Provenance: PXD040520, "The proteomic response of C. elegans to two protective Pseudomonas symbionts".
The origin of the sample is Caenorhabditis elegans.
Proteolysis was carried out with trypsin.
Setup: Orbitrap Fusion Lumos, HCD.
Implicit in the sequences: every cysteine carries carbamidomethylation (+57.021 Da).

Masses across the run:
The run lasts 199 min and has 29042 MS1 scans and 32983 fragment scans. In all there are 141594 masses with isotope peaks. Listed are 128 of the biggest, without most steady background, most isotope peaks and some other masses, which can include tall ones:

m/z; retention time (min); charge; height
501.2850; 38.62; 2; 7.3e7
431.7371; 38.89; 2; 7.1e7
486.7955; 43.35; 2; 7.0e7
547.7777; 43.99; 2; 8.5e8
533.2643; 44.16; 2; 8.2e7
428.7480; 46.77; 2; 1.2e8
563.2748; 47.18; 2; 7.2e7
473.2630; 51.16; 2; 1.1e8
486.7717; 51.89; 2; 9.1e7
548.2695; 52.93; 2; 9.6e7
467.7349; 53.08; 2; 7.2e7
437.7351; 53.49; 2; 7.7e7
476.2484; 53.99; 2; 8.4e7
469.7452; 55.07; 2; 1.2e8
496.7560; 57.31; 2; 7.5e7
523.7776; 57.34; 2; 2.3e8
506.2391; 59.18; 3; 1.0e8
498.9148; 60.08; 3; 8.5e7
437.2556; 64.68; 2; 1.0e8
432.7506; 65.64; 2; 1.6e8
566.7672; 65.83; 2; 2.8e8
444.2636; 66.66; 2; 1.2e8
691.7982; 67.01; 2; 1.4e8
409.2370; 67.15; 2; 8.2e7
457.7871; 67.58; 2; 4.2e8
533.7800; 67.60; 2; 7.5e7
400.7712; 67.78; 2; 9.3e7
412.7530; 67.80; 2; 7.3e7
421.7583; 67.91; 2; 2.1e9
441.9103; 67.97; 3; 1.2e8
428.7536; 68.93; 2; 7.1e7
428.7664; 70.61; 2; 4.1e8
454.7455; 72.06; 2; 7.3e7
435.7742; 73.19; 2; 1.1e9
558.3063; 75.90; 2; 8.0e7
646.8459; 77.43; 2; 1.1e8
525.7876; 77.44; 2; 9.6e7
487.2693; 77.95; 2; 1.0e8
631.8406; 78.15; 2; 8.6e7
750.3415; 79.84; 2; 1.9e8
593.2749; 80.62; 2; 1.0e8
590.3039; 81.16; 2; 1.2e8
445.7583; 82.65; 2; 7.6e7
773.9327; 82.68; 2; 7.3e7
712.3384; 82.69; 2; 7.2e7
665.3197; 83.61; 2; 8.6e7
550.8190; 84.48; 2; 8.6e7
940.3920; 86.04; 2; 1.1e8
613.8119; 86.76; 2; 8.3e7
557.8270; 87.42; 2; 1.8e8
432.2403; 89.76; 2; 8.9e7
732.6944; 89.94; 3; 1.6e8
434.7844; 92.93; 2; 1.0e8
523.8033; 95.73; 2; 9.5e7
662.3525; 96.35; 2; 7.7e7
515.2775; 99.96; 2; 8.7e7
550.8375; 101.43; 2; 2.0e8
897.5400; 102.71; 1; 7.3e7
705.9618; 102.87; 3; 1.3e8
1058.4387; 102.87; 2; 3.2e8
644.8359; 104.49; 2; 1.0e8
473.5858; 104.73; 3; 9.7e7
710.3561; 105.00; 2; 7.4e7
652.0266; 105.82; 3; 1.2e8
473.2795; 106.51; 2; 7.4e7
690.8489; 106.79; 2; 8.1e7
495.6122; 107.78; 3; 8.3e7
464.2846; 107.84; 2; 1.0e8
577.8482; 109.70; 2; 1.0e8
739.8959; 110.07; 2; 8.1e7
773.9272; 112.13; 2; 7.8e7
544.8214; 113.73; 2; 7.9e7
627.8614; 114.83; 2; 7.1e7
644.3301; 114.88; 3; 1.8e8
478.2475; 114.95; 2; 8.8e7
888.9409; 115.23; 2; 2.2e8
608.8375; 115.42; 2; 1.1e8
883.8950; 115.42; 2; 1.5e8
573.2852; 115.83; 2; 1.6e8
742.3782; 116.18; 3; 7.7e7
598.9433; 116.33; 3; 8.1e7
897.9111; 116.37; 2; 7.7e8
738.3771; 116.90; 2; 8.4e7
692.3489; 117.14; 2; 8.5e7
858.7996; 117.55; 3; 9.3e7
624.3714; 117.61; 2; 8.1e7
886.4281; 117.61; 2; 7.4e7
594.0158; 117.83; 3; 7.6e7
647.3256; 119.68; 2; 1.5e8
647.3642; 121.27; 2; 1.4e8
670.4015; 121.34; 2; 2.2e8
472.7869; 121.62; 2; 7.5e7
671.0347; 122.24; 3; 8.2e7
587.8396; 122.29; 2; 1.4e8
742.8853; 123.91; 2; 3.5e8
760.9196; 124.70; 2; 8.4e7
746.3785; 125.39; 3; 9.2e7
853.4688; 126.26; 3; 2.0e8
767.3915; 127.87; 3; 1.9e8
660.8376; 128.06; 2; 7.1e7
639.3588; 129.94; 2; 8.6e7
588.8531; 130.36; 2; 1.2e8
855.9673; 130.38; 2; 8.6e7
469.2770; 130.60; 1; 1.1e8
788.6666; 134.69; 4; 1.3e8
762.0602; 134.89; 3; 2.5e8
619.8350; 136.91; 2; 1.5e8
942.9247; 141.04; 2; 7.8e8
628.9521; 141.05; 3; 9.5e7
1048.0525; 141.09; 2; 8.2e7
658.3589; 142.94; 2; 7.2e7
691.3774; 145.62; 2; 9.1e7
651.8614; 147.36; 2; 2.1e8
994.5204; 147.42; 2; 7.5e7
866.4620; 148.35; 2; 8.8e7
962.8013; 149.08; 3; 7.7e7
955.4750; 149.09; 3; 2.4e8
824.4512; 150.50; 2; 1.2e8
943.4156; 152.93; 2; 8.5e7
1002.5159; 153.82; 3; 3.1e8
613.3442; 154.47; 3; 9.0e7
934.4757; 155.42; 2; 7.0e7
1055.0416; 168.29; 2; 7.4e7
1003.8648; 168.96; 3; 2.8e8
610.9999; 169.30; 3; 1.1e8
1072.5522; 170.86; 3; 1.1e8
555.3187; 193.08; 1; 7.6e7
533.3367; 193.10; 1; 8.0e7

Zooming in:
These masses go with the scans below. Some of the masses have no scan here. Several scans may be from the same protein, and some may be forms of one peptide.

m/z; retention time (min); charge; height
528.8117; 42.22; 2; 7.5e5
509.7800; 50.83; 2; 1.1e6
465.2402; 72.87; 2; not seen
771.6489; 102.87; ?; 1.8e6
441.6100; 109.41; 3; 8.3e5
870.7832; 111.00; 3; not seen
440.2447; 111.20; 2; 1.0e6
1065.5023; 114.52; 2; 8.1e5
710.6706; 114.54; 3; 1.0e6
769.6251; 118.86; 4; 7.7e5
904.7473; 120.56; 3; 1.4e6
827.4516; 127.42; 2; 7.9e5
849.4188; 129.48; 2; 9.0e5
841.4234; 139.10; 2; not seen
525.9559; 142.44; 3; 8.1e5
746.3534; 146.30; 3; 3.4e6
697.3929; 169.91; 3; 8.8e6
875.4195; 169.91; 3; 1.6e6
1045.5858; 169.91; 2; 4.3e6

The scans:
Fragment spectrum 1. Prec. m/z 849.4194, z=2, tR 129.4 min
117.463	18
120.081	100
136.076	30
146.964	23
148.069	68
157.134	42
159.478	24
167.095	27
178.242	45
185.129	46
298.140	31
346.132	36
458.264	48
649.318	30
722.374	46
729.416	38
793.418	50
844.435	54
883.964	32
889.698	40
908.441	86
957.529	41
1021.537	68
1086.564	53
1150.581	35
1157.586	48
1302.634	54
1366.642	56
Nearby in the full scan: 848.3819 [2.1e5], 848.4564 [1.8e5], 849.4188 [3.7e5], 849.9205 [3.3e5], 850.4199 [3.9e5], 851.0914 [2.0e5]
Peak labels: y6 722.374, y7 +A 793.418, y8 +D 908.441, y9 +L 1021.537, y10 +E 1150.581, y12 +SE 1366.642, b2 +LA 185.129, y4-CH4SO 458.264, y7-CH4SO 729.416, y9-CH4SO 957.529, y10-CH4SO 1086.564, a2 157.134, imm. F 120.081
Proposed sequence: LAFSEELDATVM(ox)EVK
Match confidence: 0.99
Also possible: none found
Protein: Eukaryotic translation initiation factor 5B (iffb-1, G5EGT7)

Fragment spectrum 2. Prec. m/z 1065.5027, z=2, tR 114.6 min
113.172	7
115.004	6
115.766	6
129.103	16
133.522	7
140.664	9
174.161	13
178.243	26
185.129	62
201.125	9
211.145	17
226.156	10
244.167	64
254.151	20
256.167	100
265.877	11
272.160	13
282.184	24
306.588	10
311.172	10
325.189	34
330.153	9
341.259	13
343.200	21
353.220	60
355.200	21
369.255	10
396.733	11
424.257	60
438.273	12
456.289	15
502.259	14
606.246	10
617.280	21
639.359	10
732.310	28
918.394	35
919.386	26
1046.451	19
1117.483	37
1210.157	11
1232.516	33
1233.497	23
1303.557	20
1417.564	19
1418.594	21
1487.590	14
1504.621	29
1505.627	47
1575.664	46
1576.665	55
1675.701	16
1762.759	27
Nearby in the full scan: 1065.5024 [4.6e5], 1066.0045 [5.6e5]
Peak labels: y2 +PK 244.167, y4 +EE 502.259, y5 +D 617.280, y6 +D 732.310, y7 +W 918.394, y8 +Q 1046.451, y9 +A 1117.483, y10 +D 1232.516, y11 +A 1303.557, y13 +SN 1504.621, y14 +A 1575.664, b2 +LA 185.129, b3 +A 256.167, b4 +L 369.255, b5 +S 456.289, y1-H2O 129.103, y2-H2O 226.156, y3-H2O 355.200, y13-NH3 1487.590, b5-H2O 438.273, a4 341.259, int(LS) 201.125, int(ALS-H2O) 254.151, int(ALS) 272.160, int(AALS) 343.200, y13 isotope 1505.627, y14 isotope 1576.665
Proposed sequence: LAALSVASNADAQWDDEEPK
Match confidence: 0.99
Also possible: none found
Protein: Eukaryotic translation initiation factor 5B (iffb-1, G5EGT7)

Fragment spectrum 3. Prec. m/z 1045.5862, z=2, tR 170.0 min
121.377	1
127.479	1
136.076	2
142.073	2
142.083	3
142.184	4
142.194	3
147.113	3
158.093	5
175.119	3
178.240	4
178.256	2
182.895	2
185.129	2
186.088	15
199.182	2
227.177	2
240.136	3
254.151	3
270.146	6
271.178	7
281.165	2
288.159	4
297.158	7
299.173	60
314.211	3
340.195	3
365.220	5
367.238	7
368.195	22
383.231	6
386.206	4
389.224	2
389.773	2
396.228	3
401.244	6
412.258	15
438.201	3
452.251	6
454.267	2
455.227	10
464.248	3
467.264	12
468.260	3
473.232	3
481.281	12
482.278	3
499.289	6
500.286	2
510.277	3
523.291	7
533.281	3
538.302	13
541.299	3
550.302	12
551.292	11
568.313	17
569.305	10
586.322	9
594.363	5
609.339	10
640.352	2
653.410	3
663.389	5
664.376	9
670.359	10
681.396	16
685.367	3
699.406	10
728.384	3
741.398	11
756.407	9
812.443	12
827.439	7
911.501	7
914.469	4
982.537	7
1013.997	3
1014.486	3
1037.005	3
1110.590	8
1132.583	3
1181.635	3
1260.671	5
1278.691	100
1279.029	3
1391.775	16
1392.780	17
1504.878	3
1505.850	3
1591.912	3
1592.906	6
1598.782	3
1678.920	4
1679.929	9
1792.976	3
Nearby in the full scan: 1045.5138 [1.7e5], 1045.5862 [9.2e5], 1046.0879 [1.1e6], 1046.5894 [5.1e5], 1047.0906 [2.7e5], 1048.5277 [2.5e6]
Peak labels: y1 +K 147.113, y3 +FA 365.220, y4 +S 452.251, y5 +A 523.291, y6 +F 670.359, y7 +A 741.398, y9 +VA 911.501, y10 +A 982.537, y12 +GA 1110.590, y13 +A 1181.635, y14 +P 1278.691, y15 +I 1391.775, y18 +SSL 1678.920, b2 +NA 186.088, b3 +I 299.173, b4 +I 412.258, b5 +S 499.289, b6 +S 586.322, b7 +L 699.406, y14-H2O 1260.671, b3-H2O 281.165, b5-H2O 481.281, b6-H2O 568.313, b7-H2O 681.396, a2 158.093, a3 271.178, int(AI) 185.129, int(II-CO) 199.182, int(II) 227.177, int(ISS-H2O) 270.146, int(ISS) 288.159, int(PAGA) 297.158, int(IIS) 314.211, int(PAGAA) 368.195, int(IISS) 401.244, int(PAGAAV) 467.264, y15 isotope 1392.780
Proposed sequence: NAIISSLIPAGAAVAAFASFAK
Match confidence: 0.99
Also possible: none found
Protein: TspO/MBR family protein (tspo-1, C7FZU5)

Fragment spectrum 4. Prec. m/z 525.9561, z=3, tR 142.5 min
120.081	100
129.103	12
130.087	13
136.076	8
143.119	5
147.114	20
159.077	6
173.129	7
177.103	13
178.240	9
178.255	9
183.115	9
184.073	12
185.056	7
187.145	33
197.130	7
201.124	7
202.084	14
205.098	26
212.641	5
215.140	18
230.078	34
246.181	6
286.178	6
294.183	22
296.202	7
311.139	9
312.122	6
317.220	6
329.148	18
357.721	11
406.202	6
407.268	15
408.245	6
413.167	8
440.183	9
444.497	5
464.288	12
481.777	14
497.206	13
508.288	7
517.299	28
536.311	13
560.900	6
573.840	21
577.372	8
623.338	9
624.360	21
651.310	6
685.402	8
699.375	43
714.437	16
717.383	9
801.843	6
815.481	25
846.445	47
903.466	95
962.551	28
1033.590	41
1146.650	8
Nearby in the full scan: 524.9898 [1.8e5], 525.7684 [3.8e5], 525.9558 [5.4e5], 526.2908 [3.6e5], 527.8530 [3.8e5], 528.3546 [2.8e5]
Peak labels: y1 +K 147.114, y2 +V 246.181, y3 +A 317.220, y4 +F 464.288, y5 +L 577.372, y6 +H 714.437, y6 2+ 357.721, y7 +T 815.481, y7 2+ 408.245, y8 +F 962.551, y8 2+ 481.777, y9 +A 1033.590, y9 2+ 517.299, y10 2+ +L 573.840, y11 2+ +T 624.360, b2 +ND 230.078, b3 +V 329.148, y1-H2O 129.103, y1-NH3 130.087, y9-H2O 2+ 508.288, b3-H2O 311.139, b3-NH3 312.122, b4-NH3 413.167, a2 202.084, int(VT-CO) 173.129, int(VT-H2O) 183.115, int(TL-CO) 187.145, int(TL-H2O) 197.130, int(VT) 201.124, int(TL) 215.140, int(TLA) 286.178, imm. F 120.081
Proposed sequence: NDVTLAFTHLFAVK
Match confidence: 0.99
Also possible: none found
Protein: FACT complex subunit spt-16 (spt-16, Q9N5R9)

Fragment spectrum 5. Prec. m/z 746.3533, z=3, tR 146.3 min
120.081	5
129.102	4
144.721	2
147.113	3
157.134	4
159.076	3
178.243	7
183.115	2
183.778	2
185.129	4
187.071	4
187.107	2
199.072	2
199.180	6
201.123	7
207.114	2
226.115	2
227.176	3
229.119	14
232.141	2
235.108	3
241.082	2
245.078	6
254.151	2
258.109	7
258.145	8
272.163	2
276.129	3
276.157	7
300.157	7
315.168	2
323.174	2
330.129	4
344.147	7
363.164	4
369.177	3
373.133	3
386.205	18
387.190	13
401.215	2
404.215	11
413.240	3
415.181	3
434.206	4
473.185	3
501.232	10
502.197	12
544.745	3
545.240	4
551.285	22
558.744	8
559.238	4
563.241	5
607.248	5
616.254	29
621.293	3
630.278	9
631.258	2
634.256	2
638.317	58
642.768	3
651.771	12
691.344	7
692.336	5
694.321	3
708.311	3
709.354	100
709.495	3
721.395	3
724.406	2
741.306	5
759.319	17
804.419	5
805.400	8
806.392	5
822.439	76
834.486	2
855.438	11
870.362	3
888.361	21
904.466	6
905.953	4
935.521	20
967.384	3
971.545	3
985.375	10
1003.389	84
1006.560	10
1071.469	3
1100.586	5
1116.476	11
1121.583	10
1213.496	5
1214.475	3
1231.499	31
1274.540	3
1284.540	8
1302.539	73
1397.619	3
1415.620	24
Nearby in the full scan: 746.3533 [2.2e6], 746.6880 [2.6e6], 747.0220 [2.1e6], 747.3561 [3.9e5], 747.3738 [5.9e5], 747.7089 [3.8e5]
Peak labels: y1 +K 147.113, y2 +E 276.157, y3 +Q 404.215, y4 +F 551.285, y5 +S 638.317, y6 +A 709.354, y7 +L 822.439, y8 +L 935.521, y9 +A 1006.560, y10 +D 1121.583, b3 +KGE 315.168, b4 +A 386.205, b5 +D 501.232, b6 +E 630.278, b7 +E 759.319, b8 +E 888.361, b9 +D 1003.389, b9 2+ 502.197, b10 +L 1116.476, b10 2+ 558.744, b11 +D 1231.499, b11 2+ 616.254, b12 +A 1302.539, b12 2+ 651.771, b13 +L 1415.620, b13 2+ 708.311, y1-H2O 129.102, y2-H2O 258.145, y3-NH3 387.190, y5-NH3 621.293, y6-H2O 691.344, b4-NH3 369.177, b7-H2O 741.306, b9-H2O 985.375, b11-H2O 1213.496, b11-NH3 1214.475, b11-H2O 2+ 607.248, b12-H2O 2+ 642.768, b13-H2O 1397.619, a12 1274.540, int(AL-CO) 157.134, int(AS) 159.076, int(AL) 185.129, int(GE) 187.071, int(LL-CO) 199.180, int(DL-CO) 201.123, int(SF-CO) 207.114, int(LL) 227.176, int(DL) 229.119, int(SF) 235.108, int(DE) 245.078, int(LAS-H2O) 254.151, int(QE) 258.109, int(LAS) 272.163, int(LDA) 300.157, int(DLD) 344.147, int(LDAL) 413.240, int(DLDA) 415.181, int(ASFQ) 434.206, imm. F 120.081
Proposed sequence: KGEADEEEDLDALLASFQEK
Match confidence: 0.99
Also possible: none found
Protein: Eukaryotic translation initiation factor 5B (iffb-1, G5EGT7)

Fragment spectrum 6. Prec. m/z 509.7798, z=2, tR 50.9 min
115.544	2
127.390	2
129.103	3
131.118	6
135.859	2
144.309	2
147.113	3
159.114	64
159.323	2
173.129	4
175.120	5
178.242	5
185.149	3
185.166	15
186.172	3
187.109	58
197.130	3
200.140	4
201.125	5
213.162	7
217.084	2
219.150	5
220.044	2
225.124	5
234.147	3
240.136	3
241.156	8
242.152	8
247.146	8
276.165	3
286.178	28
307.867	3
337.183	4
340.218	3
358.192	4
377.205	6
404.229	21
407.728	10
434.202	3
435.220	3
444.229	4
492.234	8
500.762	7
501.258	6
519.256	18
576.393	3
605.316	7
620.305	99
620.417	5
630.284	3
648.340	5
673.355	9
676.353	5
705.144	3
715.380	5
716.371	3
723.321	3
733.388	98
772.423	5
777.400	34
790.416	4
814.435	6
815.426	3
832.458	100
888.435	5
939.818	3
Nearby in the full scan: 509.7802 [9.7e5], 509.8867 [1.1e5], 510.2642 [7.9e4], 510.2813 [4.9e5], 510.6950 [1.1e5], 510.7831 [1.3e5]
Peak labels: y1 +R 175.120, y2 +T 276.165, y3 +Q 404.229, y4 +D 519.256, y5 +T 620.305, y6 +L 733.388, y7 +V 832.458, b2 +SV 187.109, b3 +V 286.178, y6-H2O 715.380, y6-H2O 2+ 358.192, y7-NH3 815.426, y7-H2O 2+ 407.728, a2 159.114, int(VL-CO) 185.166, int(VL) 213.162, int(TD) 217.084, int(VL-CO) isotope 186.172
Proposed sequence: SVVLTDQTR
Match confidence: 0.99
Also possible: none found
Protein: FACT complex subunit spt-16 (spt-16, Q9N5R9)

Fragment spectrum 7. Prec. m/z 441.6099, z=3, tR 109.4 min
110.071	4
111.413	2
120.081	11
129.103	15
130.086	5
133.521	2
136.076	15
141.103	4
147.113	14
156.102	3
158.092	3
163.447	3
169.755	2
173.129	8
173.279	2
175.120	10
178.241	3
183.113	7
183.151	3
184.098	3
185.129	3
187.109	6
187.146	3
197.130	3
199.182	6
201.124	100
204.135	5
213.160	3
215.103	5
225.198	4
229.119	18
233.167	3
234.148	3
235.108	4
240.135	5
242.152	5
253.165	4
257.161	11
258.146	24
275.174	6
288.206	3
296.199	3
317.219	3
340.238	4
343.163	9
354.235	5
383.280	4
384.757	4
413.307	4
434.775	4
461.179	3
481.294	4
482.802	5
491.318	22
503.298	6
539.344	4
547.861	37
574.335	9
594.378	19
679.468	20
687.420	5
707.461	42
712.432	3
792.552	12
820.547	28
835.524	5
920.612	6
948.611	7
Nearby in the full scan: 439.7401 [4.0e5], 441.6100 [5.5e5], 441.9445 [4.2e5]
Peak labels: y1 +K 147.113, y2 +Q 275.174, y7 2+ 434.775, y8 2+ +I 491.318, y9 2+ +L 547.861, b2 +DL 229.119, y1-H2O 129.103, y1-NH3 130.086, y2-H2O 257.161, y2-NH3 258.146, y8-NH3 2+ 482.802, y9-NH3 2+ 539.344, a2 201.124, int(LIR) 383.280, int(IRPN) 481.294
Proposed sequence: DLLIRPNIIQK
Match confidence: 0.99
Also possible: none found
Protein: FACT complex subunit spt-16 (spt-16, Q9N5R9)

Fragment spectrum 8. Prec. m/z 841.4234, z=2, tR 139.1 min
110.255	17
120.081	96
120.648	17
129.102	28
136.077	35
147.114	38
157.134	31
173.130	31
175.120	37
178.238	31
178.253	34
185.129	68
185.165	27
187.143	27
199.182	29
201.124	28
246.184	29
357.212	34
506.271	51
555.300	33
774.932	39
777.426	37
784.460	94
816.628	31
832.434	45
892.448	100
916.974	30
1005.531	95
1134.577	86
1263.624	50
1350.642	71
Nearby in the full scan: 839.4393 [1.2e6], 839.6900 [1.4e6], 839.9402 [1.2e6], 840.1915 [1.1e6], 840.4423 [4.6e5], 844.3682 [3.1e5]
Compared with scan 1, the neutral mass is about 15.99 Da lighter. The peaks in common include scan 1's b2. Shifted by that mass: that scan's y7 to 777.426, y8 to 892.448, y9 to 1005.531, y10 to 1134.577, y12 to 1350.642.
Peak labels: y1 +K 147.114, y2 +V 246.184, y4 +ME 506.271, y7 +ATV 777.426, y8 +D 892.448, y9 +L 1005.531, y10 +E 1134.577, y11 +E 1263.624, y12 +S 1350.642, b2 +LA 185.129, y1-H2O 129.102, y3-H2O 357.212, a2 157.134, precursor-H2O 2+ 832.434, int(TV-CO) 173.130, int(TV) 201.124, imm. F 120.081
Proposed sequence: LAFSEELDATVMEVK
Match confidence: 0.99
Also possible: none found
Protein: Eukaryotic translation initiation factor 5B (iffb-1, G5EGT7)

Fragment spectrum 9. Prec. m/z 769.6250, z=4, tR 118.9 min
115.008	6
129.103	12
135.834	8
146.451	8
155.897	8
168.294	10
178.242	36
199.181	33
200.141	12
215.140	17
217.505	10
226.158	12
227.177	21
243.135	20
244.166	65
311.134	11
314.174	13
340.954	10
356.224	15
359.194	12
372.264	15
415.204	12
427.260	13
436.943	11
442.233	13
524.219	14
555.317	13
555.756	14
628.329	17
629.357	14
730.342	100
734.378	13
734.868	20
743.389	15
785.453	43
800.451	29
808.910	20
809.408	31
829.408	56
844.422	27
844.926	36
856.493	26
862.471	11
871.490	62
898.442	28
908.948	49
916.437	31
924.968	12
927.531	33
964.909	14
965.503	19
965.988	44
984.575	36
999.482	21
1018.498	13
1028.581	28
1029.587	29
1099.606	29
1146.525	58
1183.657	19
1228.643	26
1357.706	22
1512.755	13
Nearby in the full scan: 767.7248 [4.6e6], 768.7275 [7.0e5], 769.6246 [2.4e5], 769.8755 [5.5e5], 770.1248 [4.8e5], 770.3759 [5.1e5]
Peak labels: y2 +PK 244.166, y3 +K 372.264, y5 +QE 629.357, y7 +GV 785.453, y8 +A 856.493, y9 +A 927.531, y10 +T 1028.581, y11 +A 1099.606, y12 +E 1228.643, y13 +E 1357.706, y14 2+ +Q 743.389, y15 2+ +M 808.910, y16 2+ +A 844.422, y17 2+ +E 908.948, b6 730.342, b7 +V 829.408, b7 2+ 415.204, b8 +S 916.437, b10 +TE 1146.525, y1-H2O 129.103, y2-H2O 226.158, y14-H2O 2+ 734.378, y14-NH3 2+ 734.868, b8-H2O 898.442, b9-H2O 999.482, int(EI-CO) 215.140, int(EI) 243.135, int(IEA) 314.174, y15 2+ isotope 809.408, y16 2+ isotope 844.926, y10 isotope 1029.587
Proposed sequence: LRDTEDVSTEIEAMQEEATAAGVQEKPK
Match confidence: 0.99
Also possible: none found
Protein: Facilitated glucose transporter protein 1 (fgt-1, O44827)

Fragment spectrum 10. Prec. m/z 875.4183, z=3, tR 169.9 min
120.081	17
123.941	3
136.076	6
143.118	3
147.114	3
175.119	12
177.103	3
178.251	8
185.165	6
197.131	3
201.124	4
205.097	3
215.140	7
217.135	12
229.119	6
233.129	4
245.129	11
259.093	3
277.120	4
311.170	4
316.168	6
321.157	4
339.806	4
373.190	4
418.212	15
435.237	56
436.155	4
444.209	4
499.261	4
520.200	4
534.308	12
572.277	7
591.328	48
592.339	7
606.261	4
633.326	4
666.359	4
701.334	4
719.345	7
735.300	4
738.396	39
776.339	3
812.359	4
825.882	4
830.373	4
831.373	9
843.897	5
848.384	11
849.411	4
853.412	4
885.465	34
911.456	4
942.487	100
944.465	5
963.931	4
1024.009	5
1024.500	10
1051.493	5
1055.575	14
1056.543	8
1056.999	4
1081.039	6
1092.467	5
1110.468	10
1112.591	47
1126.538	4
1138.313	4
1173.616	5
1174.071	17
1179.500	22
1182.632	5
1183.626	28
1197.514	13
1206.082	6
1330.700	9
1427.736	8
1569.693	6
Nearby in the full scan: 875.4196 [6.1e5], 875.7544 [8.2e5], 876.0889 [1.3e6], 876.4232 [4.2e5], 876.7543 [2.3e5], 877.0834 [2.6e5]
Peak labels: y1 +R 175.119, y3 +PY 435.237, y4 +V 534.308, y5 +G 591.328, y6 +F 738.396, y7 +F 885.465, y8 +G 942.487, y9 +L 1055.575, y10 +G 1112.591, y11 +A 1183.626, y12 +F 1330.700, y13 +P 1427.736, b2 +LT 215.140, b4 +ND 444.209, b5 +Q 572.277, b6 +F 719.345, b7 +E 848.384, b9 +FD 1110.468, b10 +S 1197.514, b14 1569.693, y2-NH3 321.157, y3-NH3 418.212, y17-H2O 2+ 944.465, b2-H2O 197.131, b3-H2O 311.170, b6-H2O 701.334, b7-H2O 830.373, b9-H2O 1092.467, b10-H2O 1179.500, int(GF-CO) 177.103, int(GF) 205.097, int(PF-CO) 217.135, int(PF) 245.129, int(FE) 277.120, int(PFA) 316.168, int(PFAG) 373.190, imm. F 120.081, imm. Y 136.076
Proposed sequence: LTNDQFEFDSPFAGLGFFGVPYR
Match confidence: 0.99
Also possible: none found
Protein: FACT complex subunit spt-16 (spt-16, Q9N5R9)

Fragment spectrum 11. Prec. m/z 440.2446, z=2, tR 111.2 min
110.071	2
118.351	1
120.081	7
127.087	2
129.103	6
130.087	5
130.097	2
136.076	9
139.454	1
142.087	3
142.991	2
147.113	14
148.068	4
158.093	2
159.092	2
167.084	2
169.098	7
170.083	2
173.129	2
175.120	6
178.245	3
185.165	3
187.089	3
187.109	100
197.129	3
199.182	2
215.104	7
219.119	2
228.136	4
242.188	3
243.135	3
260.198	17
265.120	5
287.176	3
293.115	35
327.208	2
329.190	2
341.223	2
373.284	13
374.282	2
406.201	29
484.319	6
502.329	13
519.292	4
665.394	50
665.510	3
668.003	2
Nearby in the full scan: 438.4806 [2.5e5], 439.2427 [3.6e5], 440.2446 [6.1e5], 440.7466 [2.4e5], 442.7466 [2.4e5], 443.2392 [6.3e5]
Peak labels: y1 +K 147.113, y2 +L 260.198, y3 +L 373.284, y4 +E 502.329, y5 +Y 665.394, b2 +DV 215.104, y1-H2O 129.103, y1-NH3 130.087, y2-H2O 242.188, y4-H2O 484.319, a2 187.109, int(EL) 243.135, int(YE-CO) 265.120, int(YE) 293.115, int(YEL) 406.201, imm. Y 136.076
Proposed sequence: DVYELLK
Match confidence: 0.99
Also possible: none found
Protein: Eukaryotic translation initiation factor 5B (iffb-1, G5EGT7)

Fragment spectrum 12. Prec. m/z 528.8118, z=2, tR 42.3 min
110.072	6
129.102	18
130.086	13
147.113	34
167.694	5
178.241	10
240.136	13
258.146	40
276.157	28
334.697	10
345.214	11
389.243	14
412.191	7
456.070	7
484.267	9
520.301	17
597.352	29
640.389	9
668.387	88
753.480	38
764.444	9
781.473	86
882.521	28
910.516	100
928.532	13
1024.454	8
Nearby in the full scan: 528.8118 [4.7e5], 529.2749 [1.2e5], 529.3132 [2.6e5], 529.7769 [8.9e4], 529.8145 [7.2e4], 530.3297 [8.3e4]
Peak labels: y1 +K 147.113, y2 +E 276.157, y3 +L 389.243, b4 484.267, b5 +L 597.352, b6 +A 668.387, b6 2+ 334.697, b7 +L 781.473, b8 +E 910.516, y1-H2O 129.102, y1-NH3 130.086, y2-H2O 258.146, b7-NH3 764.444, a6 640.389, a7 753.480, a8 882.521, precursor-NH3 2+ 520.301
Proposed sequence: RQQALALEK
Match confidence: 0.99
Also possible: none found
Protein: Eukaryotic translation initiation factor 5B (iffb-1, G5EGT7)

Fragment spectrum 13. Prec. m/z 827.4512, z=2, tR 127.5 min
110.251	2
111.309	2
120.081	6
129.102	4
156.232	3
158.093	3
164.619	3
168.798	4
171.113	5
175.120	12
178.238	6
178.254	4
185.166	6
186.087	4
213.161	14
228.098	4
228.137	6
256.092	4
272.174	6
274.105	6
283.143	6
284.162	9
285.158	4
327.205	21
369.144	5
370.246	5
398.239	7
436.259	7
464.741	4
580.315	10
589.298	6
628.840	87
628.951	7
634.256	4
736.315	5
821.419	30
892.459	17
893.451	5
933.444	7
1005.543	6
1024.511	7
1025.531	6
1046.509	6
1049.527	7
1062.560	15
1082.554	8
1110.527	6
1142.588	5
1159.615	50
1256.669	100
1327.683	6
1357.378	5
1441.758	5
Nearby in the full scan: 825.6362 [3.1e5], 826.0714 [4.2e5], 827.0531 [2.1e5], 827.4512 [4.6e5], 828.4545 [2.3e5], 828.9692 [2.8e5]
Peak labels: y1 +R 175.120, y7 821.419, y8 +A 892.459, y9 +L 1005.543, y10 +G 1062.560, y11 +P 1159.615, y11 2+ 580.315, y12 +P 1256.669, y12 2+ 628.840, y14 +NA 1441.758, b2 +VL 213.161, b3 +N 327.205, b4 +A 398.239, y1-NH3 158.093, y11-NH3 1142.588, a2 185.166, a4 370.246, int(GL) 171.113, int(NA) 186.087, int(LN) 228.137, int(NAP) 283.143, int(PPGLA) 436.259, imm. F 120.081
Proposed sequence: VLNAPPGLAPISFSDR
Match confidence: 0.99
Also possible: none found
Protein: Alanine--glyoxylate aminotransferase (agxt-1, Q94055)

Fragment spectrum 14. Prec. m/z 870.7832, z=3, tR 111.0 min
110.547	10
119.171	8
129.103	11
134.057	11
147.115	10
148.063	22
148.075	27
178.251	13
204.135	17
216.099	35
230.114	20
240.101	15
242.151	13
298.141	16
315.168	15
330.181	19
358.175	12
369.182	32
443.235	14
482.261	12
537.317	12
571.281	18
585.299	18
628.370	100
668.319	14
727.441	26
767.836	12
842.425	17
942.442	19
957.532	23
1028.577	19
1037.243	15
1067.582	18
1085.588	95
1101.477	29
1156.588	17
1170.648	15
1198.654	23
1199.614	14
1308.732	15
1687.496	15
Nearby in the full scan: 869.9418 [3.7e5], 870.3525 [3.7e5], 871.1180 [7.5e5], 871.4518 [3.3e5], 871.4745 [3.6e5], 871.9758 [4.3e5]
Peak labels: y1 +K 147.115, y6 628.370, y7 +V 727.441, y9 +TE 957.532, y10 +A 1028.577, y11 +G 1085.588, y12 +I 1198.654, b2 +TN 216.099, b3 +V 315.168, b4 +Q 443.235, b5 +Q 571.281, b10 942.442, b12 +IT 1156.588, y1-H2O 129.103, y11-H2O 1067.582, y13-H2O 1308.732, b3-NH3 298.141, int(TQ) 230.114, int(QI) 242.151, int(TQQ) 358.175, int(PAEA) 369.182, int(PAEAI) 482.261
Proposed sequence: TNVQQGEAGGITQQIGATEVPAEAIK
Match confidence: 0.90
Also possible: none found
Protein: Eukaryotic translation initiation factor 5B (iffb-1, G5EGT7)

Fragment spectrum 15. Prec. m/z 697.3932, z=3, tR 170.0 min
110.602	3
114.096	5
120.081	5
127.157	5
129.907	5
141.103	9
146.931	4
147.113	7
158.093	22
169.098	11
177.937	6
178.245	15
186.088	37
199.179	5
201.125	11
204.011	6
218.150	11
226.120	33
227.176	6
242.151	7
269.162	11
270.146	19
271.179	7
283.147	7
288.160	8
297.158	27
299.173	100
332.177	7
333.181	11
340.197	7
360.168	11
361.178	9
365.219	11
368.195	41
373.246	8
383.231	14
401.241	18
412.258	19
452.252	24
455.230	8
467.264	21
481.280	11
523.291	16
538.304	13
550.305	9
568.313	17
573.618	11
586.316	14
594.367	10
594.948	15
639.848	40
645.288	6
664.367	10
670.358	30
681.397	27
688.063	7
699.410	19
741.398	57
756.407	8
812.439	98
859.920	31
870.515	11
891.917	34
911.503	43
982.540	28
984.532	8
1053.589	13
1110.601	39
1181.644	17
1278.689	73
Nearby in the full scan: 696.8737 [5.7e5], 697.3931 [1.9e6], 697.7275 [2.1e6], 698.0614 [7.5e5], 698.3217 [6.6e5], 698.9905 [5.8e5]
Same neutral mass as scan 3, in a different charge state and at about the same time. The peaks in common include that scan's y5, y6, y7, y9, y10, y12, y13 and y14.
Peak labels: y1 +K 147.113, y2 +A 218.150, y3 +F 365.219, y4 +S 452.252, y5 +A 523.291, y6 +F 670.358, y7 +A 741.398, y8 +A 812.439, y9 +V 911.503, y10 +A 982.540, y11 +A 1053.589, y12 +G 1110.601, y13 +A 1181.644, y14 +P 1278.689, y14 2+ 639.848, b2 +NA 186.088, b3 +I 299.173, b4 +I 412.258, b6 +SS 586.316, b7 +L 699.410, y2-NH3 201.125, b5-H2O 481.280, b6-H2O 568.313, b7-H2O 681.397, a2 158.093, a3 271.179, int(PA-CO) 141.103, int(PA) 169.098, int(II-CO) 199.179, int(PAG) 226.120, int(II) 227.176, int(AAV) 242.151, int(PAGA) 297.158, int(PAGAA) 368.195, int(IISS) 401.241, int(PAGAAV) 467.264, imm. F 120.081
Proposed sequence: NAIISSLIPAGAAVAAFASFAK
Match confidence: 0.99
Also possible: none found
Protein: TspO/MBR family protein (tspo-1, C7FZU5)

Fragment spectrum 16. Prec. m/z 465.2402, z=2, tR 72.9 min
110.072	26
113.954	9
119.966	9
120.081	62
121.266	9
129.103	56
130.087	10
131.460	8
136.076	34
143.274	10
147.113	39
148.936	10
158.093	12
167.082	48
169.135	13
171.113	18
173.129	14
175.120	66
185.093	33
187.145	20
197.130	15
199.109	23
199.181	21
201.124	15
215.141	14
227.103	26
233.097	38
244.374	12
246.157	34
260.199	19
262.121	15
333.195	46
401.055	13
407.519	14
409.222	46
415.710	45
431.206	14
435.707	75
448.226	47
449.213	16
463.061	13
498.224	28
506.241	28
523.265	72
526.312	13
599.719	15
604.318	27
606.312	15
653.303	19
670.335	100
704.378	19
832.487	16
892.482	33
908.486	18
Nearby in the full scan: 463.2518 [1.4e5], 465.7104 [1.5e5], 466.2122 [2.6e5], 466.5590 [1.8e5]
Peak labels: y1 +K 147.113, y2 +W 333.195, y3 +D 448.226, y5 +GV 604.318, y7 2+ +PE 415.710, b2 +VP 197.130, y1-H2O 129.103, y1-NH3 130.087, a2 169.135
Proposed sequence: VPEGVDWK
Match confidence: 0.99
Also possible: none found
Protein: Alanine--glyoxylate aminotransferase (agxt-1, Q94055)

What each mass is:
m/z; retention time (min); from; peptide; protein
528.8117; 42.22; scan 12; RQQALALEK; iffb-1
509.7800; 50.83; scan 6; SVVLTDQTR; spt-16
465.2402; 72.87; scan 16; VPEGVDWK; agxt-1
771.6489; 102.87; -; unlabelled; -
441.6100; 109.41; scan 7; DLLIRPNIIQK; spt-16
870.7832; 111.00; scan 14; TNVQQGEAGGITQQIGATEVPAEAIK; iffb-1
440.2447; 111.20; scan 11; DVYELLK; iffb-1
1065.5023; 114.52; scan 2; LAALSVASNADAQWDDEEPK; iffb-1
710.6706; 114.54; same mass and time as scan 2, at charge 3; LAALSVASNADAQWDDEEPK; iffb-1
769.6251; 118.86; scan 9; LRDTEDVSTEIEAMQEEATAAGVQEKPK; fgt-1
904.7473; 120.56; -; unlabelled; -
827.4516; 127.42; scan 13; VLNAPPGLAPISFSDR; agxt-1
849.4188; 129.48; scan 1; LAFSEELDATVM(ox)EVK; iffb-1
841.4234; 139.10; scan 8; LAFSEELDATVMEVK; iffb-1
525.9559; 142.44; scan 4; NDVTLAFTHLFAVK; spt-16
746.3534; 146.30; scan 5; KGEADEEEDLDALLASFQEK; iffb-1
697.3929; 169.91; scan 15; NAIISSLIPAGAAVAAFASFAK; tspo-1
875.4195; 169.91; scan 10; LTNDQFEFDSPFAGLGFFGVPYR; spt-16
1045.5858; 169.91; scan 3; NAIISSLIPAGAAVAAFASFAK; tspo-1

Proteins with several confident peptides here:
- Scans 1, 2, 5, 8, 11, 12 and 14: 6 peptides of Eukaryotic translation initiation factor 5B (iffb-1, G5EGT7). These scans cover residues 24-43, 106-125, 289-297, 507-532, 624-630 and 704-718 of its 1074 residues.
- Scans 4, 6, 7 and 10: 4 peptides of FACT complex subunit spt-16 (spt-16, Q9N5R9). These scans cover residues 160-173, 457-465, 664-674 and 790-812 of its 1030 residues.
- Scans 13 and 16: 2 peptides of Alanine--glyoxylate aminotransferase (agxt-1, Q94055). These scans cover residues 227-242 and 343-350 of its 405 residues.